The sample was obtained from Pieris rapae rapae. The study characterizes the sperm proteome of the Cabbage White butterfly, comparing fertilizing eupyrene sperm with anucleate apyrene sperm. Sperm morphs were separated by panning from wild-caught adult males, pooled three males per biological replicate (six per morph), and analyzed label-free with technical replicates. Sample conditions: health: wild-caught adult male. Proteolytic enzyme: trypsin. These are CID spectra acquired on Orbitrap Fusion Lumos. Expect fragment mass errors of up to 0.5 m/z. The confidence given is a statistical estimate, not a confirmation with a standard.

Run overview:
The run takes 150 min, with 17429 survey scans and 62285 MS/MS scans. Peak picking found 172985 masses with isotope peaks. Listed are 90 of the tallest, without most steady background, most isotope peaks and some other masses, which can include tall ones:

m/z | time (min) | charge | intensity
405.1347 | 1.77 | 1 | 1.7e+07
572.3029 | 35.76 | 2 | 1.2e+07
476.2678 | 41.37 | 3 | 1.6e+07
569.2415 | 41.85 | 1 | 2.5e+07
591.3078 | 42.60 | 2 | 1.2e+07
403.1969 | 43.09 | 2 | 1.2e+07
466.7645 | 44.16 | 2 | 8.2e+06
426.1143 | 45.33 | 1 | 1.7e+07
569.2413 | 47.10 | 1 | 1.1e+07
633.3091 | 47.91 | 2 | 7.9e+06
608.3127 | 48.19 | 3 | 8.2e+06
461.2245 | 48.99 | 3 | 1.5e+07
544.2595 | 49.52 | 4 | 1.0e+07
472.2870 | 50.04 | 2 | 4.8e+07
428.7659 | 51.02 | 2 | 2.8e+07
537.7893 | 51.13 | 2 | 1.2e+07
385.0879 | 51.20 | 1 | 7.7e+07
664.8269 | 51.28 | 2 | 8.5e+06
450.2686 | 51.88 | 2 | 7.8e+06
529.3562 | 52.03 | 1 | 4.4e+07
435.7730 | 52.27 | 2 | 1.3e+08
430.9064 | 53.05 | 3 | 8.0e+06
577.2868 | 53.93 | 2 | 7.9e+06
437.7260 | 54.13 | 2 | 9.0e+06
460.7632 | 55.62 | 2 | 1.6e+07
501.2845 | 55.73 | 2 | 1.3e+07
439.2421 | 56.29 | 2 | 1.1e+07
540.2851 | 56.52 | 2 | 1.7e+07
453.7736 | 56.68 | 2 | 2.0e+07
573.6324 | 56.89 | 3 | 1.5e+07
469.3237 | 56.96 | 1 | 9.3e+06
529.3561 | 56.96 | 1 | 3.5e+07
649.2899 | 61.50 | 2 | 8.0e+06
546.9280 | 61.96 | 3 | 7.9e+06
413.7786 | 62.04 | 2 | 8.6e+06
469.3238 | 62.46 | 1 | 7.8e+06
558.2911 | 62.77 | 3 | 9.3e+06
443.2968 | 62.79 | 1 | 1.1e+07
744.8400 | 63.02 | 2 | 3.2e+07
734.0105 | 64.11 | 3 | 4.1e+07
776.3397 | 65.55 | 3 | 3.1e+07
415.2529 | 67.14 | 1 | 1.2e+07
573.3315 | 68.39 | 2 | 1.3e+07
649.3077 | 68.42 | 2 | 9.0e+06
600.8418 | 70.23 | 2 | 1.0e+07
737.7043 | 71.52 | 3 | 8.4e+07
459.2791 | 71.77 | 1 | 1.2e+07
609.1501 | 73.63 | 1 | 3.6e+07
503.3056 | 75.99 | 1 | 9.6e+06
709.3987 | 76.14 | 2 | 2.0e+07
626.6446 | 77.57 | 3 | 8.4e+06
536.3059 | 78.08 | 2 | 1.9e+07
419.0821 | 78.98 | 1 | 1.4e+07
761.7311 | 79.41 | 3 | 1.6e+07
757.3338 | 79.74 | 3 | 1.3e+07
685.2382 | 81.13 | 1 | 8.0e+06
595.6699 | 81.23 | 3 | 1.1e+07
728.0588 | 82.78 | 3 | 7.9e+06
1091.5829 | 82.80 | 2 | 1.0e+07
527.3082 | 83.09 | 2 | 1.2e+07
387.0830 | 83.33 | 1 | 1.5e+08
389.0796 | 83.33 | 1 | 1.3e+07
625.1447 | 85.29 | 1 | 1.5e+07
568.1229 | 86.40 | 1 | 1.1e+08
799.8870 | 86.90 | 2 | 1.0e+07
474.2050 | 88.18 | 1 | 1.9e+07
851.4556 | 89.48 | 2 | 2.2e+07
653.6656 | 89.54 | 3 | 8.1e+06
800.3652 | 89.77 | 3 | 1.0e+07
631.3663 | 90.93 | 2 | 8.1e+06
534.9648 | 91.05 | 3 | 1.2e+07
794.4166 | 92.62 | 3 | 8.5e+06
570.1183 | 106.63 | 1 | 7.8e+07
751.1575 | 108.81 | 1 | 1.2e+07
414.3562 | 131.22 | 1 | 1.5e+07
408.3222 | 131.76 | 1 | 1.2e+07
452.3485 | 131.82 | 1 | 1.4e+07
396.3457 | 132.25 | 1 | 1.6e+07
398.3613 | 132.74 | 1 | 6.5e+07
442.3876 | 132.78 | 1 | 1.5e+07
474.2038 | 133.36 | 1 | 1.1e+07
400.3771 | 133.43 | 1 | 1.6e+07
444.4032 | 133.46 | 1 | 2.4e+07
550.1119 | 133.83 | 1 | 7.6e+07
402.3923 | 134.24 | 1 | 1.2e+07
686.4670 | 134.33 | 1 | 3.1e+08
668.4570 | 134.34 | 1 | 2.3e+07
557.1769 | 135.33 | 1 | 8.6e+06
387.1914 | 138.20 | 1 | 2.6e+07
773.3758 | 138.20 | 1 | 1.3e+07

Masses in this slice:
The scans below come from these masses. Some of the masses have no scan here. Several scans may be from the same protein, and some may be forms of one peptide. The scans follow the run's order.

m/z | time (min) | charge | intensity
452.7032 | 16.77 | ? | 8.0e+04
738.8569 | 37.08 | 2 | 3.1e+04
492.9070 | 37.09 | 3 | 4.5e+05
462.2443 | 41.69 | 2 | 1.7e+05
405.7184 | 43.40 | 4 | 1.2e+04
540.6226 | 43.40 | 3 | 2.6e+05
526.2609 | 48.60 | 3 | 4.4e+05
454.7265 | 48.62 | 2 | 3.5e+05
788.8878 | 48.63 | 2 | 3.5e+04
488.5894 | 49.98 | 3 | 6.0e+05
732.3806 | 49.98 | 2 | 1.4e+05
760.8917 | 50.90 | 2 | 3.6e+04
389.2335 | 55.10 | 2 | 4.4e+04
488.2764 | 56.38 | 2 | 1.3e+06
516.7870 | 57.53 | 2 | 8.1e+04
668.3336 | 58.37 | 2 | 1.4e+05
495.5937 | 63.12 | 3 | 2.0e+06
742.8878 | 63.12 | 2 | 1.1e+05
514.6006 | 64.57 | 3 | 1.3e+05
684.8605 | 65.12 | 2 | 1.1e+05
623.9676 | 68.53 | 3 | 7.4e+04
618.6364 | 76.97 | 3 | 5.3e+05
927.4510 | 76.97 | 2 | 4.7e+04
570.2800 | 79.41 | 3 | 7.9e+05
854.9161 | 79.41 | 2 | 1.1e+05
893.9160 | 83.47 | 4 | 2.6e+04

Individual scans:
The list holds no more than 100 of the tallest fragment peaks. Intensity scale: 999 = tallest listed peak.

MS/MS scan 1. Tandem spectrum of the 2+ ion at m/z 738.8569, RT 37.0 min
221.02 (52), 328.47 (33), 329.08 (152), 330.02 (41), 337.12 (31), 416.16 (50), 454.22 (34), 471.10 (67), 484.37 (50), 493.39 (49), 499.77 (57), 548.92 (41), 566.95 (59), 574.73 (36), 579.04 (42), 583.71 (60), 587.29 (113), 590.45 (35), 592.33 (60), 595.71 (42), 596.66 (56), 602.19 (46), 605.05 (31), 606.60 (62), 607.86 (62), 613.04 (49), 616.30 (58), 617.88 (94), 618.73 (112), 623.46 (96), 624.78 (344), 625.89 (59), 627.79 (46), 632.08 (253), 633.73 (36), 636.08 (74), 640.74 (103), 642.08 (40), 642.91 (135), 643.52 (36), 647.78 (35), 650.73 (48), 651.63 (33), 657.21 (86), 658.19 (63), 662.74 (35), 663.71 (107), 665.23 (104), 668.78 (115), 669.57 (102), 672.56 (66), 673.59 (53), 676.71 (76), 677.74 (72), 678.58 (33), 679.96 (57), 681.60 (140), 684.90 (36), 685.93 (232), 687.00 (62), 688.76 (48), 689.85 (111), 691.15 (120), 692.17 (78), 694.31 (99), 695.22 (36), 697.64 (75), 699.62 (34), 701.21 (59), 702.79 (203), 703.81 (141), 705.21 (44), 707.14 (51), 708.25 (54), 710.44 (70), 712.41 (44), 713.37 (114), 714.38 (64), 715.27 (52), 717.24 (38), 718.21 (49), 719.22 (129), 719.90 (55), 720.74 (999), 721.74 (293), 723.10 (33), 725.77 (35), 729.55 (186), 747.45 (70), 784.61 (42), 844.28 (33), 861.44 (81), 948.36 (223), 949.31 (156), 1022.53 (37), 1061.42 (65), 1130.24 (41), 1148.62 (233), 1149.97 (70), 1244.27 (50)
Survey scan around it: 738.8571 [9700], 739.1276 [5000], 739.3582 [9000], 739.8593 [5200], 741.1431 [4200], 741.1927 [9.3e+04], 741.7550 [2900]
Interpretation: TLNSLSDKC[Carbamidomethyl]EPGR
Confidence: very strong, 99%
Runners-up: none found
Source protein: Pacifastin domain-containing protein (PIBRA_LOCUS4313, A0A9P0TGT0, Pieris brassicae)
Peak assignments: 329.08 (y3+ or b3+); 416.16 (b4+); 616.30 (b6+); 632.08 (y11++); 713.37 (b7-H2O+); 861.44 (y7+); 948.36 (y8+); 949.31 (y8+ isotope); 1148.62 (y10+ or b10+)

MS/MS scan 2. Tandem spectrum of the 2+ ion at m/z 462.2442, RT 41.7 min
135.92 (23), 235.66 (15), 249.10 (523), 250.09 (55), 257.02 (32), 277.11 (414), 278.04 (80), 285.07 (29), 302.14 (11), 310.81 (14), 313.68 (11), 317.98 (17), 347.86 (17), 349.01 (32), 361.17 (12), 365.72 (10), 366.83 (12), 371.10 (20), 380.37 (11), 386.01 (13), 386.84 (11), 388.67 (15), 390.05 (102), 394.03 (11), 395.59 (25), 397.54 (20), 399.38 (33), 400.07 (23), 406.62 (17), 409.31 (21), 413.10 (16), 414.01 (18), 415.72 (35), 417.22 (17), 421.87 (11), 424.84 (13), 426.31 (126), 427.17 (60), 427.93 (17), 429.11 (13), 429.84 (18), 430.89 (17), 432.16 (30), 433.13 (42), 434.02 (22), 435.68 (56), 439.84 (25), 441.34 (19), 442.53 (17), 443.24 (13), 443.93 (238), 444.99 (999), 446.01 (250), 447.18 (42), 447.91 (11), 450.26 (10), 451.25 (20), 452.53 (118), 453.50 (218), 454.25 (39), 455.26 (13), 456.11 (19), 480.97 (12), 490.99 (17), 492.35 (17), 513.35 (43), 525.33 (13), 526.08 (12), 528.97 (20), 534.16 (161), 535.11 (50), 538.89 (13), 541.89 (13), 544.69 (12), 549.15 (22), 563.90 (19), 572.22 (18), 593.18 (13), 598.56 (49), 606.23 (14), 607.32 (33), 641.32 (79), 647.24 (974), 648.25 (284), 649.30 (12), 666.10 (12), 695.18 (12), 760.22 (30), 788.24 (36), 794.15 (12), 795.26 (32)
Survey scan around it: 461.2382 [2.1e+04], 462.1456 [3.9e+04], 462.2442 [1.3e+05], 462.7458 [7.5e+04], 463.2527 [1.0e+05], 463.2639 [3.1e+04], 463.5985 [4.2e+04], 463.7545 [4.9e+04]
Interpretation: YIITDNGK
Confidence: very weak, 35%
Runners-up: none found
Source protein: Metalloendopeptidase (PIBRA_LOCUS9471, A0A9P0TTJ7, Pieris brassicae), if the peptide is right
Peak assignments: 249.10 (a2+); 277.11 (b2+); 390.05 (b3+); 433.13 (y4+); 453.50 (precursor-H2O++); 534.16 (y5+); 535.11 (y5+ isotope); 647.24 (y6+); 648.25 (y6+ isotope)

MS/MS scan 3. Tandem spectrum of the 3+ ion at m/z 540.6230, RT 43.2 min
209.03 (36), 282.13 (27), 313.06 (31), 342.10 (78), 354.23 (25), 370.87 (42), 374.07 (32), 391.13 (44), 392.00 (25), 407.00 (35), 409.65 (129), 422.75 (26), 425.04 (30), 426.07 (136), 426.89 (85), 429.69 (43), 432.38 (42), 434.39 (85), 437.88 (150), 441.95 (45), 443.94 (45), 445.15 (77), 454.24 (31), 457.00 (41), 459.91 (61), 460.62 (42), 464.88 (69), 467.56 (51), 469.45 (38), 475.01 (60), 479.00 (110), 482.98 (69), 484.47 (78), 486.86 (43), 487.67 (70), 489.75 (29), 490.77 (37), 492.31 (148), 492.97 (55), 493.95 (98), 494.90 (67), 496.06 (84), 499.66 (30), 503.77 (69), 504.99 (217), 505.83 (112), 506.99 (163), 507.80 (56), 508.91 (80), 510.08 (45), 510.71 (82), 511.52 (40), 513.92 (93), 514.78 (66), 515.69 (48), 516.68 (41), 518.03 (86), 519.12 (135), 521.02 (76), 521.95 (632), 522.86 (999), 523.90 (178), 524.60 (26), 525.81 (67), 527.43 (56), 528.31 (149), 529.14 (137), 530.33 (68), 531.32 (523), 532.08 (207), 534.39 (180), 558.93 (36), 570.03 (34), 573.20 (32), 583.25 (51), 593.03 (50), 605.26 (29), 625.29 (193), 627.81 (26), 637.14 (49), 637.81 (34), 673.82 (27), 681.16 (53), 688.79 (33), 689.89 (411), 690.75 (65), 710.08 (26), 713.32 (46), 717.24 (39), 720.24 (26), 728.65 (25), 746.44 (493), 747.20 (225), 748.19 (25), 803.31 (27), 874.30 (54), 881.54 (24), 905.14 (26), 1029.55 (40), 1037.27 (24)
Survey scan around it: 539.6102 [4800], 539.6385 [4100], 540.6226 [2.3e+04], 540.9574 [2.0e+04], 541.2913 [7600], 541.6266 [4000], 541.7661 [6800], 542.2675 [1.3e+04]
Interpretation: KIEIVYGPEC[Carbamidomethyl]QKR
Confidence: very strong, 99%
Runners-up: none found
Source protein: Metalloendopeptidase (PIBRA_LOCUS9471, A0A9P0TTJ7, Pieris brassicae)
Peak assignments: 409.65 (y6++); 437.88 (y7++); 519.12 (y8++); 625.29 (y10++); 689.89 (y11++); 746.44 (b6+ or y12++); 1029.55 (b9+)

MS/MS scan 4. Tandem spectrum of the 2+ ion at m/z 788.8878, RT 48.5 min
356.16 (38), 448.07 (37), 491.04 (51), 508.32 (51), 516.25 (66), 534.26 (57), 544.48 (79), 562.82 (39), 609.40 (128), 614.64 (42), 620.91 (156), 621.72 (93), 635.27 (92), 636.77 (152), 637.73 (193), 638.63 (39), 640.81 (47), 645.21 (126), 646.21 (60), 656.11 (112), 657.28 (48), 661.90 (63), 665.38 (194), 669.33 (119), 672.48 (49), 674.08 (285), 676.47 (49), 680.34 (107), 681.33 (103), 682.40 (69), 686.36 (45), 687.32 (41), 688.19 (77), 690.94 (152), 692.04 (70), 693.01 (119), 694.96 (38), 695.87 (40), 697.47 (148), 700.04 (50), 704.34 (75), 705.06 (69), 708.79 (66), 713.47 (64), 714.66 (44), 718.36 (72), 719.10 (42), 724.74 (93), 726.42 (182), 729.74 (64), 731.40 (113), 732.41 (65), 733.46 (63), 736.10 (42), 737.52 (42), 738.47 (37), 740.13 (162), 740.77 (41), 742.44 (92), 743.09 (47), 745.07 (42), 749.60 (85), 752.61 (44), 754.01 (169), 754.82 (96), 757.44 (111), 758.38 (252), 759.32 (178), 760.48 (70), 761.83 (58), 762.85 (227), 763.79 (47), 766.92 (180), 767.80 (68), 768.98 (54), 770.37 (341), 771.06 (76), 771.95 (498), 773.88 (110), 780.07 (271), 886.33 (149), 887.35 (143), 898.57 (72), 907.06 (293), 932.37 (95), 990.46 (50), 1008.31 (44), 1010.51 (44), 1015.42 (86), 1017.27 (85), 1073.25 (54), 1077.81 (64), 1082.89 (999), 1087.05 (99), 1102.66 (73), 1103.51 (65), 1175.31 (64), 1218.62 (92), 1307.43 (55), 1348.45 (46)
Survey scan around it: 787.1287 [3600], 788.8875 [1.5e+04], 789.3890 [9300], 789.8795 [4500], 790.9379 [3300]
Interpretation: TEEDSEKIEIVER
Confidence: very strong, 99%
Runners-up: none found
Source protein: Metalloendopeptidase (PIBRA_LOCUS9471, A0A9P0TTJ7, Pieris brassicae)
Peak assignments: 516.25 (y4+); 609.40 (y10++); 645.21 (y5+); 646.21 (y5+ isotope); 690.94 (b6+); 692.04 (b6+ isotope); 758.38 (y6+); 780.07 (precursor-H2O++); 886.33 (y7+); 932.37 (b8+); 1015.42 (y8+)

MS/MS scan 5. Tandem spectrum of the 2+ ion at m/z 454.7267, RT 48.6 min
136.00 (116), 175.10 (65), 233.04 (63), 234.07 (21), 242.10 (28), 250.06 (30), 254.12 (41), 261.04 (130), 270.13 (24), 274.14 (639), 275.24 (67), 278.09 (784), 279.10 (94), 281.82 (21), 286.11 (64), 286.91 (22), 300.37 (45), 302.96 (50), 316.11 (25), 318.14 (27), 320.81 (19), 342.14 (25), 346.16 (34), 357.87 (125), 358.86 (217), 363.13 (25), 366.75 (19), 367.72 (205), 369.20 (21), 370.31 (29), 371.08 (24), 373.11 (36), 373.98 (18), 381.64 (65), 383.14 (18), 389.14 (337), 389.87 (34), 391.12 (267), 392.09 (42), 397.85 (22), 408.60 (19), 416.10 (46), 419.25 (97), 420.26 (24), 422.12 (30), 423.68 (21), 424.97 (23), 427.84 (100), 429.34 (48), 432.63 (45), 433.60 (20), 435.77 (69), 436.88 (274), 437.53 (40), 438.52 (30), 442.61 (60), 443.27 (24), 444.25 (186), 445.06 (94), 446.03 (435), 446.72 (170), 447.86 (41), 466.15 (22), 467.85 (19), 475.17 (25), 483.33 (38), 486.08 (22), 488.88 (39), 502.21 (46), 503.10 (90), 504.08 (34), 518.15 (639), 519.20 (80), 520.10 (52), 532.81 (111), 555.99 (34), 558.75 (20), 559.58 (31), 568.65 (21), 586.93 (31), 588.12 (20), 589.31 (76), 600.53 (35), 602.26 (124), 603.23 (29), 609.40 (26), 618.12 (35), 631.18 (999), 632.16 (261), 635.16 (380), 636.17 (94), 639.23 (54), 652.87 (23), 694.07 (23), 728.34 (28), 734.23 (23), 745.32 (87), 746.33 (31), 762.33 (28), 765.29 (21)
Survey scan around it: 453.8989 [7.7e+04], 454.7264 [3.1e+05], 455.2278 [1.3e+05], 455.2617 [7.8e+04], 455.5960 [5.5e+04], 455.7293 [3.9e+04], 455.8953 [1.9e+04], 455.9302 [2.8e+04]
Interpretation: YNIEDVR
Confidence: very strong, 99%
Runners-up: none found
Source protein: Metalloendopeptidase (PIBRA_LOCUS9471, A0A9P0TTJ7, Pieris brassicae)
Peak assignments: 175.10 (y1+); 250.06 (a2+); 261.04 (b2-NH3+); 274.14 (y2+); 278.09 (b2+); 363.13 (a3+); 389.14 (y3+); 391.12 (b3+); 392.09 (b3+ isotope); 446.03 (precursor-H2O++); 502.21 (b4-H2O+); 503.10 (b4-NH3+); 504.08 (b4-NH3+ isotope); 518.15 (y4+); 519.20 (y4+ isotope); 631.18 (y5+); 632.16 (y5+ isotope); 635.16 (b5+); 636.17 (b5+ isotope); 734.23 (b6+); 745.32 (y6+); 746.33 (y6+ isotope)

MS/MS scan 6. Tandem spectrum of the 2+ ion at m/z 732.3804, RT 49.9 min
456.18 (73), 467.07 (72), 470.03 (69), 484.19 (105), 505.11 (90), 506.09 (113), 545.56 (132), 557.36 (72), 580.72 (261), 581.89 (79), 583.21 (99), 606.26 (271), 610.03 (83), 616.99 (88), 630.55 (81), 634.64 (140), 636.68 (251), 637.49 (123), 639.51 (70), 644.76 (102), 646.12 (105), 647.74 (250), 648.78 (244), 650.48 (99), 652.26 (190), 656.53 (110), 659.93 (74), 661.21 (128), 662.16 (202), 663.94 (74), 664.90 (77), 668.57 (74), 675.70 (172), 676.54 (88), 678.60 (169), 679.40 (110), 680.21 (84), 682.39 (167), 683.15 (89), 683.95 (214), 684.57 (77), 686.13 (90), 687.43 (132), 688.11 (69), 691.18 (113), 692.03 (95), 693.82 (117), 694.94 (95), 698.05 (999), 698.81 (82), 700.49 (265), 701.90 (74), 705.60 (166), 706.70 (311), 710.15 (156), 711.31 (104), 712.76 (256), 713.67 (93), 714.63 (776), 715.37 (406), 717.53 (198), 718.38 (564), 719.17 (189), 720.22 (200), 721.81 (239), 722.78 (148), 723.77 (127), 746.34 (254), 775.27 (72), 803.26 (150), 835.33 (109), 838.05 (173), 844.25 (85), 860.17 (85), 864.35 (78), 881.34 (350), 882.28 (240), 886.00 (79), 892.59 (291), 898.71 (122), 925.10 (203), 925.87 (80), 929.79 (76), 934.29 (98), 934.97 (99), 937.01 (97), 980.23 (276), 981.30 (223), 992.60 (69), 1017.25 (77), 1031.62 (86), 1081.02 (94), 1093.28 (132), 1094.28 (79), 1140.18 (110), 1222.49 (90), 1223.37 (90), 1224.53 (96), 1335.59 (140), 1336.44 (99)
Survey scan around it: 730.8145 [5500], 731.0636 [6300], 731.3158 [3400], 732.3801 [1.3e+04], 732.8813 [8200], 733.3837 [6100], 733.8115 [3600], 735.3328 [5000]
Interpretation: KIEIVYGPEC[Carbamidomethyl]QK
Confidence: very strong, 99%
Runners-up: none found
Source protein: Metalloendopeptidase (PIBRA_LOCUS9471, A0A9P0TTJ7, Pieris brassicae)
Peak assignments: 456.18 (a4+); 467.07 (b4-NH3+); 484.19 (b4+); 583.21 (b5+); 661.21 (y5+); 668.57 (y11++); 718.38 (y6+); 746.34 (b6+); 803.26 (b7+); 864.35 (y7-NH3+); 881.34 (y7+); 882.28 (y7+ isotope); 980.23 (y8+); 1093.28 (y9+); 1094.28 (y9+ isotope); 1222.49 (y10+); 1335.59 (y11+); 1336.44 (y11+ isotope)

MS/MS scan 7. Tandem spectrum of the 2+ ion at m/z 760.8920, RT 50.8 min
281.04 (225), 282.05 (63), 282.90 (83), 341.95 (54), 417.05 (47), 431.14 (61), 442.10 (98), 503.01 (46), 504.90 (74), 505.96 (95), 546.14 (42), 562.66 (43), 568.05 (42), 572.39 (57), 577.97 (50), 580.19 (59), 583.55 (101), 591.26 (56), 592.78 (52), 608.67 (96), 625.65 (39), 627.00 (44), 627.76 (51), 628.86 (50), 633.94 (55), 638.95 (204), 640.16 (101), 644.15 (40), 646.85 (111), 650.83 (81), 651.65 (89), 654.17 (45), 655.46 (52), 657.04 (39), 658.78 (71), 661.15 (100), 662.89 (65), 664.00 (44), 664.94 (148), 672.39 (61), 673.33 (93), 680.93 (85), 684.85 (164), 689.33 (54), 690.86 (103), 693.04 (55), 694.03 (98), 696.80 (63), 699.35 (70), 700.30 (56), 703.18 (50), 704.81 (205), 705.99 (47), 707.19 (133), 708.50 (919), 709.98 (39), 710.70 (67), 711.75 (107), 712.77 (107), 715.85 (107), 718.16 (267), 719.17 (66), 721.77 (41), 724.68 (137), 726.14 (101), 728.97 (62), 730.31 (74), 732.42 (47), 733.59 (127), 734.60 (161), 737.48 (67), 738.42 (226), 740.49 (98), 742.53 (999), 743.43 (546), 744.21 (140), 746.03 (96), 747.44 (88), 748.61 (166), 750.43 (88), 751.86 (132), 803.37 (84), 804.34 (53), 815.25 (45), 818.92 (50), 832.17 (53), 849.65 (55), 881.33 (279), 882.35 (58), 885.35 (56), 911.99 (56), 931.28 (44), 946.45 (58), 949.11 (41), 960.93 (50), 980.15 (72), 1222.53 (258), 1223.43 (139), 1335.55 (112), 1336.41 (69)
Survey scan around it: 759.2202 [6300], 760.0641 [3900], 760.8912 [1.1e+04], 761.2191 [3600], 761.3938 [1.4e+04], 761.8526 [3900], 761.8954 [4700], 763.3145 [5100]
Interpretation: [Carbamidomethyl]-KIEIVYGPEC[Carbamidomethyl]QK
Confidence: very weak, 35%
Runners-up: none found
Source protein: Metalloendopeptidase (PIBRA_LOCUS9471, A0A9P0TTJ7, Pieris brassicae), if the peptide is right
Peak assignments: 281.04 (b2-H2O+); 417.05 (y3-H2O+); 546.14 (y4-H2O+); 644.15 (y5-NH3+); 661.15 (y5+); 718.16 (y6+); 719.17 (y6+ isotope); 751.86 (precursor-H2O++); 803.37 (b6+); 804.34 (b6+ isotope); 881.33 (y7+); 882.35 (y7+ isotope); 1222.53 (y10+); 1223.43 (y10+ isotope); 1335.55 (y11+); 1336.41 (y11+ isotope)

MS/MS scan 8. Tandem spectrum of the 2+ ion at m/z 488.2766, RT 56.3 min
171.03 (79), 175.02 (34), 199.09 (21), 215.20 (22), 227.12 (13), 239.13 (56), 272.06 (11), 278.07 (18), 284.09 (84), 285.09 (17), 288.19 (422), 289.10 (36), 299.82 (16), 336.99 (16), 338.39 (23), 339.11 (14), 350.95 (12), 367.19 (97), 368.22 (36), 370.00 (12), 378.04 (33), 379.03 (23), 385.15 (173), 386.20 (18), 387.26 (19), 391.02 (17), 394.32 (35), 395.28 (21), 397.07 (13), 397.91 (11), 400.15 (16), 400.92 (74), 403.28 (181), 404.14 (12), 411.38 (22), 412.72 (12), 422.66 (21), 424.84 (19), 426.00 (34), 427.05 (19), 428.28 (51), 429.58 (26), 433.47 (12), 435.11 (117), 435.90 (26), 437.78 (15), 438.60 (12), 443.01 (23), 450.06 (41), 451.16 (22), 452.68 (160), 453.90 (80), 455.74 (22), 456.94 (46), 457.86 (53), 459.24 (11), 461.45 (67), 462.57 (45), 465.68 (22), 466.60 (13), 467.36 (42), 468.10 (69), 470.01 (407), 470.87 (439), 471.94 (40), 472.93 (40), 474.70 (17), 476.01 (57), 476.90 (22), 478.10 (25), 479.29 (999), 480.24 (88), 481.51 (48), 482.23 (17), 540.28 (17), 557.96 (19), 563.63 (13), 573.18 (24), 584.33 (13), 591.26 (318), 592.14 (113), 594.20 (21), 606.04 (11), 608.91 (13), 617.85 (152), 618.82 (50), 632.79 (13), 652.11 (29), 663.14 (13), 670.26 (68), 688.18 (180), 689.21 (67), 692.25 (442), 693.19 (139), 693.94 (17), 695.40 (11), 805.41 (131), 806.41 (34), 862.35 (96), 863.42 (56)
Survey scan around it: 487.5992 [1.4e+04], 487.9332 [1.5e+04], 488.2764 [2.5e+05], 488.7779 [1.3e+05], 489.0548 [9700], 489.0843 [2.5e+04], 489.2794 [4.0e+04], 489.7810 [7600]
Interpretation: IGLTTSDLR
Confidence: very strong, 99%
Runners-up: none found
Source protein: Metalloendopeptidase (PIBRA_LOCUS9471, A0A9P0TTJ7, Pieris brassicae)
Peak assignments: 171.03 (b2+); 175.02 (y1+); 284.09 (b3+); 288.19 (y2+); 367.19 (b4-H2O+); 385.15 (b4+); 386.20 (b4+ isotope); 403.28 (y3+ or y7++); 479.29 (precursor-H2O++); 591.26 (y5+); 592.14 (y5+ isotope); 670.26 (b7-H2O+); 688.18 (b7+); 689.21 (b7+ isotope); 692.25 (y6+); 693.19 (y6+ isotope); 805.41 (y7+); 806.41 (y7+ isotope); 862.35 (y8+); 863.42 (y8+ isotope)

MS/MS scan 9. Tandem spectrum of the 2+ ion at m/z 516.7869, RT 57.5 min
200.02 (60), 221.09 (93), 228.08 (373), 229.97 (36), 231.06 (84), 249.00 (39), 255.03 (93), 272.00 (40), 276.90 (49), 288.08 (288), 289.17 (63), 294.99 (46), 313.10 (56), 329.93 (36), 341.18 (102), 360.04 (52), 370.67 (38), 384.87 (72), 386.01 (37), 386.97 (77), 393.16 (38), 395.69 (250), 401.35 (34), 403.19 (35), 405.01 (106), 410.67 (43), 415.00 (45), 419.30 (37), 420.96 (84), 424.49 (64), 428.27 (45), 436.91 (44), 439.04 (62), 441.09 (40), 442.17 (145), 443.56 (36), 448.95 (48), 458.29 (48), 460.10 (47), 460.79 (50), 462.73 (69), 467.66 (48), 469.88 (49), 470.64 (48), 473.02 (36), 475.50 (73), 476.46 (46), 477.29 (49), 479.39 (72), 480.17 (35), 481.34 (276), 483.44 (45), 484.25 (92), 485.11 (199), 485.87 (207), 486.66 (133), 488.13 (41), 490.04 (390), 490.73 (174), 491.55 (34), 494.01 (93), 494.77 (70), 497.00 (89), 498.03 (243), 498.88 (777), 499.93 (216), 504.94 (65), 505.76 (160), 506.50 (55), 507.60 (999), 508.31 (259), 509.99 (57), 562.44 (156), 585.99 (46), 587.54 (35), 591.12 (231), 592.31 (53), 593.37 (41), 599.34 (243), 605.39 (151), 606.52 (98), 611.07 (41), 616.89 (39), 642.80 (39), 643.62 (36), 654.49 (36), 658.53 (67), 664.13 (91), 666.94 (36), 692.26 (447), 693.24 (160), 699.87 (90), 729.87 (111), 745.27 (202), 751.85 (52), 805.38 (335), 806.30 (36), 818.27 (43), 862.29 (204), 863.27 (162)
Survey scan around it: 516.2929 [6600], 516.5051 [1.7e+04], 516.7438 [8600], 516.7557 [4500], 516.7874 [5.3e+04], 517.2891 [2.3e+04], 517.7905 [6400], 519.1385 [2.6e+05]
Against scan 8, the neutral mass is about 57.02 Da heavier. Recurring here: scan 8's y2+, y5+, y6+, y7+ and y8+. Moved by the same mass: scan 8's b2+ to 228.08, b3+ to 341.18, b4+ to 442.17, b7+ to 745.27.
Interpretation: [Carbamidomethyl]-IGLTTSDLR
Confidence: moderate, 70%
Runners-up: none found
Source protein: Metalloendopeptidase (PIBRA_LOCUS9471, A0A9P0TTJ7, Pieris brassicae), if the peptide is right
Peak assignments: 200.02 (a2+); 228.08 (b2+); 288.08 (y2+); 313.10 (a3+); 341.18 (b3+); 403.19 (y3+); 442.17 (b4+); 490.04 (y4+); 507.60 (precursor-H2O++); 591.12 (y5+); 592.31 (y5+ isotope); 692.26 (y6+); 693.24 (y6+ isotope); 745.27 (b7+); 805.38 (y7+); 806.30 (y7+ isotope); 862.29 (y8+)

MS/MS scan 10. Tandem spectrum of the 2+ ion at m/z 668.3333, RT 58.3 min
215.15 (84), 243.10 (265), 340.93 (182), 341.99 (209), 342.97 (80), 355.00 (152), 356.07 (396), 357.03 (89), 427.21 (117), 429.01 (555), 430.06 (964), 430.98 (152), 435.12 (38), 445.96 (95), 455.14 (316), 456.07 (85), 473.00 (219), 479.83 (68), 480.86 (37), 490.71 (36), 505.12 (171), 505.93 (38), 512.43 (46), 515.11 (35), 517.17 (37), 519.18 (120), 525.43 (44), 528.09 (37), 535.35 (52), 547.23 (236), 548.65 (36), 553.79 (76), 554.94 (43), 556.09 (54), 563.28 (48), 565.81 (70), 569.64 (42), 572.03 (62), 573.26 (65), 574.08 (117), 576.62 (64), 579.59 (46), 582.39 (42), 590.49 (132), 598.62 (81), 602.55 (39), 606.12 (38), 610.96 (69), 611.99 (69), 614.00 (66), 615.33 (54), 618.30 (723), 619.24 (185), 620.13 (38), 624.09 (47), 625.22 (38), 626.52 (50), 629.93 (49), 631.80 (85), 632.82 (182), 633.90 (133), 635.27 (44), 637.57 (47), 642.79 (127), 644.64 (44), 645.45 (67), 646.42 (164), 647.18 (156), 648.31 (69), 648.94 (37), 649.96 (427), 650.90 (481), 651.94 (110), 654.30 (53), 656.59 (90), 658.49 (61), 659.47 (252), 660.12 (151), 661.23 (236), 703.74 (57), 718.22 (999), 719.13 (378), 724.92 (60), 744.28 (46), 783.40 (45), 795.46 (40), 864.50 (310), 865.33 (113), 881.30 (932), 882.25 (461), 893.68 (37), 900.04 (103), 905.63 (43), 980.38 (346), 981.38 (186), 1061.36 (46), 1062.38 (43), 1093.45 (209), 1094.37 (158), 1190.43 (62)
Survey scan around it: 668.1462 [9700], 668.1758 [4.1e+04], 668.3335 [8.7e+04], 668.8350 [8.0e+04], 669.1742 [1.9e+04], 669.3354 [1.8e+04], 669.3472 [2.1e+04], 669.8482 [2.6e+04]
Against scan 6, the neutral mass is about 128.09 Da lighter. Recurring here: scan 6's y5+, y6+, y7+, y8+ and y9+. Moved by the same mass: that scan's b4+ to 356.07 (b3+ here), b5+ to 455.14 (b4+ here), b6+ to 618.30 (b5+ here).
Interpretation: IEIVYGPEC[Carbamidomethyl]QK
Confidence: very strong, 99%
Runners-up: none found
Source protein: Metalloendopeptidase (PIBRA_LOCUS9471, A0A9P0TTJ7, Pieris brassicae)
Peak assignments: 215.15 (a2+); 243.10 (b2+); 356.07 (b3+); 357.03 (b3+ isotope); 427.21 (a4+); 435.12 (y3+); 455.14 (b4+); 456.07 (b4+ isotope); 490.71 (y8++); 547.23 (y9++ or y4-NH3+); 618.30 (b5+); 619.24 (b5+ isotope); 659.47 (precursor-H2O++); 661.23 (y5+); 718.22 (y6+); 719.13 (y6+ isotope); 881.30 (y7+); 882.25 (y7+ isotope); 980.38 (y8+); 981.38 (y8+ isotope); 1061.36 (b9+); 1093.45 (y9+); 1094.37 (y9+ isotope)

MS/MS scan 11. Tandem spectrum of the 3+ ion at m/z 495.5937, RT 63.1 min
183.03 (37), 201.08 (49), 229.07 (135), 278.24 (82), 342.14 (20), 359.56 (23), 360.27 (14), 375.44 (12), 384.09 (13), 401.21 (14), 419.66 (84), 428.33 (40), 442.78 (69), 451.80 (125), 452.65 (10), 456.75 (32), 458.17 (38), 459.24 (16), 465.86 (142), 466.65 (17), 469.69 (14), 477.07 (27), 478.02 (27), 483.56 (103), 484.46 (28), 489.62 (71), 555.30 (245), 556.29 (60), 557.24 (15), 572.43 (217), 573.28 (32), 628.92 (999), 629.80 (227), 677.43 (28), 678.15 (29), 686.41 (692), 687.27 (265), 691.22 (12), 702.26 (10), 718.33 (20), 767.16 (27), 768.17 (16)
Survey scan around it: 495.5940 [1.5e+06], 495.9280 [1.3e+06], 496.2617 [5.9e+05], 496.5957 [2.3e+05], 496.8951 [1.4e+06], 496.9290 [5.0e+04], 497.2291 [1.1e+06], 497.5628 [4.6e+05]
Interpretation: IDLC[Carbamidomethyl]QHYPGIIR
Confidence: very strong, 99%
Runners-up: none found
Source protein: Metalloendopeptidase (PIBRA_LOCUS9471, A0A9P0TTJ7, Pieris brassicae)
Peak assignments: 229.07 (b2+); 278.24 (y5++); 342.14 (b3+); 359.56 (y6++); 419.66 (y10+++ or y7-NH3++); 428.33 (y7++); 456.75 (b7-H2O++); 458.17 (y4+); 459.24 (y4+ isotope); 465.86 (b7++); 489.62 (precursor-H2O+++); 555.30 (y5+); 556.29 (y5+ isotope); 572.43 (y9++); 628.92 (y10++); 677.43 (y11-H2O++); 686.41 (y11++); 718.33 (y6+); 767.16 (b6+); 768.17 (b6+ isotope)

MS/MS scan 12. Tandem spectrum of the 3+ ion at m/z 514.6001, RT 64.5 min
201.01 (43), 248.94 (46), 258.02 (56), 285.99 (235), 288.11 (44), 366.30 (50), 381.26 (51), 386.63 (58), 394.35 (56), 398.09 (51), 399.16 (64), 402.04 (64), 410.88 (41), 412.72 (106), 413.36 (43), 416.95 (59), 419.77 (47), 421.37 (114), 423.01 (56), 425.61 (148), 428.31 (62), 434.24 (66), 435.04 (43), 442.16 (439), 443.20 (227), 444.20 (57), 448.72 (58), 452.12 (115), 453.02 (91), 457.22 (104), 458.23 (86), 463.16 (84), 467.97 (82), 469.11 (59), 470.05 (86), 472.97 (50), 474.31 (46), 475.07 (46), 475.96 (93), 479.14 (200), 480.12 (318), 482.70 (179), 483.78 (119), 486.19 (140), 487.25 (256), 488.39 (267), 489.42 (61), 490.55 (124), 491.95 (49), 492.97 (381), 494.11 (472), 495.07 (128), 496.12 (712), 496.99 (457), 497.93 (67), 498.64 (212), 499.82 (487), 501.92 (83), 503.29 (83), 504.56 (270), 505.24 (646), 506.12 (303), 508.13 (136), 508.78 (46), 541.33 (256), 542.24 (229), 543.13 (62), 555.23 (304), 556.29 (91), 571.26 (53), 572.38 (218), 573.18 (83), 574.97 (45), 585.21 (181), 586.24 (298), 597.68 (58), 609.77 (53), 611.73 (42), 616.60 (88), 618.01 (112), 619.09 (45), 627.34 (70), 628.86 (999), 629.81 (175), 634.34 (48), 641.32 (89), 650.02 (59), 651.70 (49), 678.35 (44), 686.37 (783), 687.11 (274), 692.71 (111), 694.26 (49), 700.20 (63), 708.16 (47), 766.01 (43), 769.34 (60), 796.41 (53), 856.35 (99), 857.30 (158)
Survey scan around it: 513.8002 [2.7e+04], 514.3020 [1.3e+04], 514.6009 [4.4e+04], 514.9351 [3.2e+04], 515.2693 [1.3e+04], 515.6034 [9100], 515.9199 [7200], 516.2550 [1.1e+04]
Relative to scan 11, the neutral mass is about 57.02 Da heavier. Shared peaks include scan 11's y5+, y9++, y10++ and y11++. Moved by the same mass, divided by the ion's charge: scan 11's b2+ to 285.99, b3+ to 399.16, b7++ to 494.11.
Interpretation: [Carbamidomethyl]-IDLC[Carbamidomethyl]QHYPGIIR
Confidence: moderate, 75%
Runners-up: none found
Source protein: Metalloendopeptidase (PIBRA_LOCUS9471, A0A9P0TTJ7, Pieris brassicae), if the peptide is right
Peak assignments: 258.02 (a2+); 285.99 (b2+); 288.11 (y2+); 399.16 (b3+); 412.72 (b6++); 494.11 (b7++); 555.23 (y5+); 556.29 (y5+ isotope); 572.38 (y9++); 628.86 (y10++); 686.37 (y11++); 687.11 (b5+)

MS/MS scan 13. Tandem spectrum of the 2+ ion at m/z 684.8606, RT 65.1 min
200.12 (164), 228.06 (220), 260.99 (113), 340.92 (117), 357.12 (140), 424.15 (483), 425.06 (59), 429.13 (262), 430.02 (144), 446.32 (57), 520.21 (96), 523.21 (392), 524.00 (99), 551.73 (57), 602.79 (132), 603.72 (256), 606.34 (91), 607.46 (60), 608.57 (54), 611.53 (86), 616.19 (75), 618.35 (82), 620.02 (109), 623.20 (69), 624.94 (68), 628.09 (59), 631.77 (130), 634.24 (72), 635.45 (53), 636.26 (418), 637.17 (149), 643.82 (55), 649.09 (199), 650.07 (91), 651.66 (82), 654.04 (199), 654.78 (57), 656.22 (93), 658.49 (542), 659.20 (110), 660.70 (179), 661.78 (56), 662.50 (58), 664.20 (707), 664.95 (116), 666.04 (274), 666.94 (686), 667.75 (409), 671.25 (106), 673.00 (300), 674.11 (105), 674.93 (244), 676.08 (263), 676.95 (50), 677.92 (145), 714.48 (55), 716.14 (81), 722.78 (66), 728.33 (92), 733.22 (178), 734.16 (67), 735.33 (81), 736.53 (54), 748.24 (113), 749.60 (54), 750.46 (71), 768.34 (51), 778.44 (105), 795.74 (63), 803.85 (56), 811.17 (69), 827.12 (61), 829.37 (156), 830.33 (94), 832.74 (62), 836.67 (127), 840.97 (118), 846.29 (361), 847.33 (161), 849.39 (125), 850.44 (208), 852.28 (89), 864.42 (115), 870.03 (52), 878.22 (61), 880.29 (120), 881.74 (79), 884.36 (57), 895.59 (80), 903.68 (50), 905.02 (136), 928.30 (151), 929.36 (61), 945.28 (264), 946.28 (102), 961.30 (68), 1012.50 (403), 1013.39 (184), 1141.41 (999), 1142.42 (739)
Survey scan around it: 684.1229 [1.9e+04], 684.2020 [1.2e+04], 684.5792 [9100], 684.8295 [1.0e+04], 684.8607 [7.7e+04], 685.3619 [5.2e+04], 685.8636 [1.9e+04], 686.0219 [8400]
Interpretation: NIEYNVIVYNK
Confidence: very strong, 99%
Runners-up: none found
Source protein: Kazal-like domain-containing protein (PIBRA_LOCUS9604, A0A9P0TKF1, Pieris brassicae)
Peak assignments: 200.12 (a2+); 228.06 (b2+); 260.99 (y2+); 357.12 (b3+); 424.15 (y3+); 425.06 (y3+ isotope); 520.21 (b4+); 523.21 (y4+); 616.19 (b5-H2O+); 634.24 (b5+); 636.26 (y5+); 637.17 (y5+ isotope); 716.14 (b6-NH3+); 733.22 (b6+); 734.16 (b6+ isotope); 735.33 (y6+); 829.37 (b7-NH3+); 830.33 (b7-NH3+ isotope); 846.29 (b7+); 847.33 (b7+ isotope); 849.39 (y7+); 928.30 (b8-NH3+); 929.36 (b8-NH3+ isotope); 1012.50 (y8+); 1013.39 (y8+ isotope); 1141.41 (y9+); 1142.42 (y9+ isotope)

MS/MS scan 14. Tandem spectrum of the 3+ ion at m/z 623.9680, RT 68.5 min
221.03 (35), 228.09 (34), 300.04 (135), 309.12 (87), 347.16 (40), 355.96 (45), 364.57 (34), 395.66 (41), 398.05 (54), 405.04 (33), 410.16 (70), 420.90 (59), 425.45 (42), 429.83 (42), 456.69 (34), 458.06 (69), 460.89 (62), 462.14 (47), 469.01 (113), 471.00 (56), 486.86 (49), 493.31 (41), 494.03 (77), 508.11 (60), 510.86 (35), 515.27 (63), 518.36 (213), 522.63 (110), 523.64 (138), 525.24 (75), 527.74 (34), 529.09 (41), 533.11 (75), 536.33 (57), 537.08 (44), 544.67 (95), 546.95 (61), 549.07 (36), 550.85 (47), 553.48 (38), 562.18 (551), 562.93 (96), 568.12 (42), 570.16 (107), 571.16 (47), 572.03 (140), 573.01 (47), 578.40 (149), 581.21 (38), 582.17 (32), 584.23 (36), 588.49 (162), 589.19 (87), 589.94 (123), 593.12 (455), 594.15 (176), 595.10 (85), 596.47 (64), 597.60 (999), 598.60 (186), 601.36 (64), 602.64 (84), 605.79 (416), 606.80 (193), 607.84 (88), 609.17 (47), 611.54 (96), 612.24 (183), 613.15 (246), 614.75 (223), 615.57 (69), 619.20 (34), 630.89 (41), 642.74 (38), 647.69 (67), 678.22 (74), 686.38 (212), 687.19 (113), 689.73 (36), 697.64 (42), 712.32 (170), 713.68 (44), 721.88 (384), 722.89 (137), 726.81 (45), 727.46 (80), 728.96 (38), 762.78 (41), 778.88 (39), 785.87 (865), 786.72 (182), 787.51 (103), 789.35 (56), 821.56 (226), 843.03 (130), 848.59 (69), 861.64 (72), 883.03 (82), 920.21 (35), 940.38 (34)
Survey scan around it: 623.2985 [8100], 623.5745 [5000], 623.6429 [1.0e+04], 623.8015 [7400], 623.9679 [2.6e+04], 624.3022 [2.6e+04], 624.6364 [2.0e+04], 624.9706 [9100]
Interpretation: DAIQAIDVGM[Oxidation]EGHGVWR
Confidence: strong, 95%
Runners-up: none found
Source protein: Pacifastin domain-containing protein (PIBRA_LOCUS4313, A0A9P0TGT0, Pieris brassicae)
Peak assignments: 300.04 (b3+); 522.63 (y9++); 562.18 (y15+++); 612.24 (b6+); 686.38 (y12++); 721.88 (y13++); 727.46 (b7+); 785.87 (y14++)

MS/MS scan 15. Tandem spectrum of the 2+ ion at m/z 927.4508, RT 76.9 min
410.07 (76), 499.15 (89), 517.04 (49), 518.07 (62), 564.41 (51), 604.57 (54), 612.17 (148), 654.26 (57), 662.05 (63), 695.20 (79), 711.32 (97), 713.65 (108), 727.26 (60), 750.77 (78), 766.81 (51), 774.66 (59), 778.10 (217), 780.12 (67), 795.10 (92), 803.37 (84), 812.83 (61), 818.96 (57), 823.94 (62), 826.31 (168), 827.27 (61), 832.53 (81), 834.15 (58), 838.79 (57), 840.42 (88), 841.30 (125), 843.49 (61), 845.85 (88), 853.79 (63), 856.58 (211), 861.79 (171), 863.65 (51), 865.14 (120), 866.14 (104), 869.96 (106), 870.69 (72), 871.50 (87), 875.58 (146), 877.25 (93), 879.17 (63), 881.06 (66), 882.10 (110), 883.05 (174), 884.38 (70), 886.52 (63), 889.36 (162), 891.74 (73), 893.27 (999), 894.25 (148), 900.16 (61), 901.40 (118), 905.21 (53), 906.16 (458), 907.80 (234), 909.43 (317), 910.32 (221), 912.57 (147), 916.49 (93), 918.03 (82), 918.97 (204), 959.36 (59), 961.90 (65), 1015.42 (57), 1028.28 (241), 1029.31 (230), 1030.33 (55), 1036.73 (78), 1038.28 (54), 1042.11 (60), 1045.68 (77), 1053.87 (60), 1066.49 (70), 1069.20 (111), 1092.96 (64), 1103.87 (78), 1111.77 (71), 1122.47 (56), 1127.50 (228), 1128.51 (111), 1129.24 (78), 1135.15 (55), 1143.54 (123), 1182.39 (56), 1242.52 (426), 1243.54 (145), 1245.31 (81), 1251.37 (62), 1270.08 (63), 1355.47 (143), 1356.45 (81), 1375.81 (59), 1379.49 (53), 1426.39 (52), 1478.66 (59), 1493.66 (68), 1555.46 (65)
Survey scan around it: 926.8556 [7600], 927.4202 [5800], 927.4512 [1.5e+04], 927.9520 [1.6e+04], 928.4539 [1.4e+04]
Relative to scan 14, this peptide measures about 16.00 Da lighter. Shared peaks include that scan's b6+ and b7+. Shifted by that mass, divided by the ion's charge: that scan's y13++ to 713.65, y14++ to 778.10.
Interpretation: DAIQAIDVGMEGHGVWR
Confidence: very strong, 99%
Runners-up: none found
Source protein: Pacifastin domain-containing protein (PIBRA_LOCUS4313, A0A9P0TGT0, Pieris brassicae)
Peak assignments: 410.07 (b4-H2O+); 499.15 (b5+); 517.04 (y4+); 612.17 (b6+); 654.26 (y5+); 711.32 (y6+); 713.65 (y13++); 727.26 (b7+); 778.10 (y14++); 826.31 (b8+); 827.27 (b8+ isotope); 840.42 (y7+); 869.96 (y16++); 1028.28 (y9+); 1127.50 (y10+); 1128.51 (y10+ isotope); 1143.54 (b11+); 1182.39 (b12-H2O+); 1242.52 (y11+); 1243.54 (y11+ isotope); 1355.47 (y12+); 1356.45 (y12+ isotope); 1493.66 (b15+)

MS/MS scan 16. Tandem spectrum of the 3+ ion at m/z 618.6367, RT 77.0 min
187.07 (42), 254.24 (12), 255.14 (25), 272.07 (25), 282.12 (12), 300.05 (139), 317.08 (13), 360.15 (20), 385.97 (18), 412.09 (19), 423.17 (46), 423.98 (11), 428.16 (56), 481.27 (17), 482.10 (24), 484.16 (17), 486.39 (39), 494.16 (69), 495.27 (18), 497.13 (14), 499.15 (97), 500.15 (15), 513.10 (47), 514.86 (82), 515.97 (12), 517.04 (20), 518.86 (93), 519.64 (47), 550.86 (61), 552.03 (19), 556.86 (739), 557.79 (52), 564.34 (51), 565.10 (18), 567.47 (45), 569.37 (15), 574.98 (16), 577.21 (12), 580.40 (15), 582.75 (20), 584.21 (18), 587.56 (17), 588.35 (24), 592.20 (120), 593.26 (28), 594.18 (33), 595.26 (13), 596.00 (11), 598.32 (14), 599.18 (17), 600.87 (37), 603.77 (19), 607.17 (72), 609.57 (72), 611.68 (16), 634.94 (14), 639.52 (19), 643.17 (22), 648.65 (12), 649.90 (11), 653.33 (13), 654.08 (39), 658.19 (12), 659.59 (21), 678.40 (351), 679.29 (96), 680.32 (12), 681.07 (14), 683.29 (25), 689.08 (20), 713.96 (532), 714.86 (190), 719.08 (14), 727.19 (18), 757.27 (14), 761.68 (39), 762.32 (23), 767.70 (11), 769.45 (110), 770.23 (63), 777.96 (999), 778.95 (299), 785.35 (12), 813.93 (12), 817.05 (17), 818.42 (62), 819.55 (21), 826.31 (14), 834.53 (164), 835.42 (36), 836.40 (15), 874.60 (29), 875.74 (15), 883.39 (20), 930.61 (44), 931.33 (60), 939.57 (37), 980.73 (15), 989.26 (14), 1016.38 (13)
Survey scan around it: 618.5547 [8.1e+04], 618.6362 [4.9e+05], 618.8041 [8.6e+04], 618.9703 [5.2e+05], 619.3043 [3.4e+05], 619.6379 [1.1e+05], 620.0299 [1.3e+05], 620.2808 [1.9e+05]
Same neutral mass as scan 15, in a different charge state and at about the same time. Recurring here: that scan's b5+, y13++ and y14++.
Interpretation: DAIQAIDVGMEGHGVWR
Confidence: very strong, 99%
Runners-up: none found
Source protein: Pacifastin domain-containing protein (PIBRA_LOCUS4313, A0A9P0TGT0, Pieris brassicae)
Peak assignments: 187.07 (b2+); 272.07 (a3+); 300.05 (b3+); 428.16 (b4+); 482.10 (b5-NH3+); 486.39 (y8++); 499.15 (b5+); 500.15 (b5+ isotope); 514.86 (y9++); 518.86 (y14+++); 556.86 (y15+++); 564.34 (y10++); 592.20 (b12-H2O++ or b12-NH3++); 594.18 (b6-H2O+); 595.26 (b6-H2O+ isotope); 600.87 (b12++); 678.40 (y12++); 713.96 (y13++); 777.96 (y14++); 834.53 (y15++); 883.39 (b9+)

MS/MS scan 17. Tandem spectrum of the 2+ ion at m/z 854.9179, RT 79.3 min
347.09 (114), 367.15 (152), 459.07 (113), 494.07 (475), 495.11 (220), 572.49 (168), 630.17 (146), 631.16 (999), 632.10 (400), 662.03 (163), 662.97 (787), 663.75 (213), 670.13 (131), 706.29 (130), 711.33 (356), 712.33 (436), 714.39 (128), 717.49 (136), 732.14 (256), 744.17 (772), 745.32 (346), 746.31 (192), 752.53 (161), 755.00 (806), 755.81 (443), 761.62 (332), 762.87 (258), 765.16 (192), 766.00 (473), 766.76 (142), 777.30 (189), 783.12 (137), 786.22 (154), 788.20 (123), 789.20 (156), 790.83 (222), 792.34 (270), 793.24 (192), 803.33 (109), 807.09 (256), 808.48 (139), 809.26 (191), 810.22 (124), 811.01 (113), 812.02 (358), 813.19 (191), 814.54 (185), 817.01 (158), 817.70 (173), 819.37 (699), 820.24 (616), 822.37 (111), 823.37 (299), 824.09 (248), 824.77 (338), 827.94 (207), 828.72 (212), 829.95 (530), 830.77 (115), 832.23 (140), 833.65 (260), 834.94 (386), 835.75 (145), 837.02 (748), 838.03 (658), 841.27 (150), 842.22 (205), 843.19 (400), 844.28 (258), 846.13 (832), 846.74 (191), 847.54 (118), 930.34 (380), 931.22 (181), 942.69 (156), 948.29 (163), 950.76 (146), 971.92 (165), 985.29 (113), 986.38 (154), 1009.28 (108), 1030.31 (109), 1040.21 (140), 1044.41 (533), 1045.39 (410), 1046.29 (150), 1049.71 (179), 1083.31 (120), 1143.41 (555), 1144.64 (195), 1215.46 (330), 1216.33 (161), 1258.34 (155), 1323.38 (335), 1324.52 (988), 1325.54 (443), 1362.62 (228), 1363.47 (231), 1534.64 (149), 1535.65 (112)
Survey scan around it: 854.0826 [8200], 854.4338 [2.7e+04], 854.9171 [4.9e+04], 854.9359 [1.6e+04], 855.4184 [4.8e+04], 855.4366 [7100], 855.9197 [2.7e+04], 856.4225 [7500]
Interpretation: SLSYDVNSVLHFGDR
Confidence: very strong, 99%
Runners-up: none found
Source protein: Metalloendopeptidase (PIBRA_LOCUS9471, A0A9P0TTJ7, Pieris brassicae)
Peak assignments: 347.09 (y3+); 494.07 (y4+); 631.16 (y5+); 632.10 (y5+ isotope); 711.33 (y12++); 744.17 (y6+); 745.32 (y6+ isotope); 755.00 (y13++); 843.19 (y7+); 844.28 (y7+ isotope); 846.13 (precursor-H2O++); 930.34 (y8+); 931.22 (y8+ isotope); 948.29 (b9-NH3+); 1044.41 (y9+); 1045.39 (y9+ isotope); 1143.41 (y10+); 1215.46 (b11+); 1216.33 (b11+ isotope); 1258.34 (y11+); 1362.62 (b12+); 1363.47 (b12+ isotope); 1534.64 (b14+); 1535.65 (b14+ isotope)

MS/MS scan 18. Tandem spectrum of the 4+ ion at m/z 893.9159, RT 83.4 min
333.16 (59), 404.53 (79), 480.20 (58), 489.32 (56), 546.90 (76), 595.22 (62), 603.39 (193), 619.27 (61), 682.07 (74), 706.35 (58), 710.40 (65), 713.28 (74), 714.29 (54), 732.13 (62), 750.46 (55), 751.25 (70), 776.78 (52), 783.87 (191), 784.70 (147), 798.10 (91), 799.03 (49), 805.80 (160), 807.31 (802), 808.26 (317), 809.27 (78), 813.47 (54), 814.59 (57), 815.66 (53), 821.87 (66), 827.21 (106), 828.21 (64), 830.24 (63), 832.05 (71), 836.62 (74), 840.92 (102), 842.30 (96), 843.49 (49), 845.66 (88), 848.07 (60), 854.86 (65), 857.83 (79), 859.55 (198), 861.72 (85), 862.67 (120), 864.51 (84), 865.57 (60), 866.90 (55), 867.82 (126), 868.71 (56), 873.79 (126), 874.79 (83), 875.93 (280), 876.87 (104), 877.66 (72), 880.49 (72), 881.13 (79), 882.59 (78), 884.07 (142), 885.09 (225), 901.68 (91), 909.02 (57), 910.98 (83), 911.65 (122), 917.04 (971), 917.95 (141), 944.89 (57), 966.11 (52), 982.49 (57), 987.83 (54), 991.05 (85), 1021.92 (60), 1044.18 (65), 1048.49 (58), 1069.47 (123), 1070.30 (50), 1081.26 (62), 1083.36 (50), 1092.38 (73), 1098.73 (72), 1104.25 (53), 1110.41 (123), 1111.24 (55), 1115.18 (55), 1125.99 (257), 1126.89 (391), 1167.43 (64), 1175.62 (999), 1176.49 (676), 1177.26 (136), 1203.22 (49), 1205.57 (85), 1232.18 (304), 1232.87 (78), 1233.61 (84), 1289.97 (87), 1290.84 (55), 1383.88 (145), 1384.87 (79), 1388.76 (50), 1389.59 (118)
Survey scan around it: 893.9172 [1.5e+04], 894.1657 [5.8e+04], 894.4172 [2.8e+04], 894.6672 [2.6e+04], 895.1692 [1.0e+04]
Interpretation: TC[Carbamidomethyl]VRLEEISDEDQFHDYLVLDTSPDYVTGR
Confidence: strong, 90%
Runners-up: none found
Source protein: a variant or close relative of Metalloendopeptidase (PIBRA_LOCUS9471, A0A9P0TTJ7, Pieris brassicae)
Peak assignments: 595.22 (y5+); 710.40 (y6+); 807.31 (y7+); 808.26 (y7+ isotope); 917.04 (y16-H2O++ or b23-H2O+++); 1069.47 (b17++); 1110.41 (y10+); 1111.24 (y10+ isotope); 1125.99 (b18++); 1175.62 (b19++); 1205.57 (y11-H2O+); 1232.18 (b20++); 1289.97 (b21++); 1383.88 (b23++)

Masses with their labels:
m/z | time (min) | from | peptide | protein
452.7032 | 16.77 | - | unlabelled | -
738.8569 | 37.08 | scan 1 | TLNSLSDKC[Carbamidomethyl]EPGR | Pacifastin domain-containing protein (A0A9P0TGT0)
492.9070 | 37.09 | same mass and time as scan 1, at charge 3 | TLNSLSDKC[Carbamidomethyl]EPGR | Pacifastin domain-containing protein (A0A9P0TGT0)
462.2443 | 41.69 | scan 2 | YIITDNGK (only a guess) | Metalloendopeptidase (A0A9P0TTJ7), if the peptide is right
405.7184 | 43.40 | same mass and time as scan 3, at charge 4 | KIEIVYGPEC[Carbamidomethyl]QKR | Metalloendopeptidase (A0A9P0TTJ7)
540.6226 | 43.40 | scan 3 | KIEIVYGPEC[Carbamidomethyl]QKR | Metalloendopeptidase (A0A9P0TTJ7)
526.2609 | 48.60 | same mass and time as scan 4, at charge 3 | TEEDSEKIEIVER | Metalloendopeptidase (A0A9P0TTJ7)
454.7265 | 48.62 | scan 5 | YNIEDVR | Metalloendopeptidase (A0A9P0TTJ7)
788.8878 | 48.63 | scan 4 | TEEDSEKIEIVER | Metalloendopeptidase (A0A9P0TTJ7)
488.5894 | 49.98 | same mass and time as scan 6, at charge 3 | KIEIVYGPEC[Carbamidomethyl]QK | Metalloendopeptidase (A0A9P0TTJ7)
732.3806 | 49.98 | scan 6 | KIEIVYGPEC[Carbamidomethyl]QK | Metalloendopeptidase (A0A9P0TTJ7)
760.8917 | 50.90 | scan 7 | [Carbamidomethyl]-KIEIVYGPEC[Carbamidomethyl]QK (only a guess) | Metalloendopeptidase (A0A9P0TTJ7), if the peptide is right
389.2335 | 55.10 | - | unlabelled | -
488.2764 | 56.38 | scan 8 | IGLTTSDLR | Metalloendopeptidase (A0A9P0TTJ7)
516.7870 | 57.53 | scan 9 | [Carbamidomethyl]-IGLTTSDLR (uncertain) | Metalloendopeptidase (A0A9P0TTJ7), if the peptide is right
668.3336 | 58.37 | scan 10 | IEIVYGPEC[Carbamidomethyl]QK | Metalloendopeptidase (A0A9P0TTJ7)
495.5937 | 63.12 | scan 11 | IDLC[Carbamidomethyl]QHYPGIIR | Metalloendopeptidase (A0A9P0TTJ7)
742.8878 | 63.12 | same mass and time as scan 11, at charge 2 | IDLC[Carbamidomethyl]QHYPGIIR | Metalloendopeptidase (A0A9P0TTJ7)
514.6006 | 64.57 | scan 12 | [Carbamidomethyl]-IDLC[Carbamidomethyl]QHYPGIIR (uncertain) | Metalloendopeptidase (A0A9P0TTJ7), if the peptide is right
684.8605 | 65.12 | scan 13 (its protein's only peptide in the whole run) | NIEYNVIVYNK | Kazal-like domain-containing protein (A0A9P0TKF1) (rests on one peptide)
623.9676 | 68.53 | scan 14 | DAIQAIDVGM[Oxidation]EGHGVWR | Pacifastin domain-containing protein (A0A9P0TGT0)
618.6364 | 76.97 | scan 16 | DAIQAIDVGMEGHGVWR | Pacifastin domain-containing protein (A0A9P0TGT0)
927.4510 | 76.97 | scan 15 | DAIQAIDVGMEGHGVWR | Pacifastin domain-containing protein (A0A9P0TGT0)
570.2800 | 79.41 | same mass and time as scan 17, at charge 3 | SLSYDVNSVLHFGDR | Metalloendopeptidase (A0A9P0TTJ7)
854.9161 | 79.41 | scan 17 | SLSYDVNSVLHFGDR | Metalloendopeptidase (A0A9P0TTJ7)
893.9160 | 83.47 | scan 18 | TC[Carbamidomethyl]VRLEEISDEDQFHDYLVLDTSPDYVTGR | a variant or close relative of Metalloendopeptidase (A0A9P0TTJ7)

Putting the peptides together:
- Scans 1, 14, 15 and 16: 2 peptides of Pacifastin domain-containing protein (PIBRA_LOCUS4313, A0A9P0TGT0, Pieris brassicae). These scans cover residues 102-114 and 1253-1269 of its 1671 residues.
- Scans 3, 4, 5, 6, 8, 10, 11, 17 and 18: 9 peptides of Metalloendopeptidase (PIBRA_LOCUS9471, A0A9P0TTJ7, Pieris brassicae) or of its close relatives. Scans 2, 7, 9 and 12 may belong here too.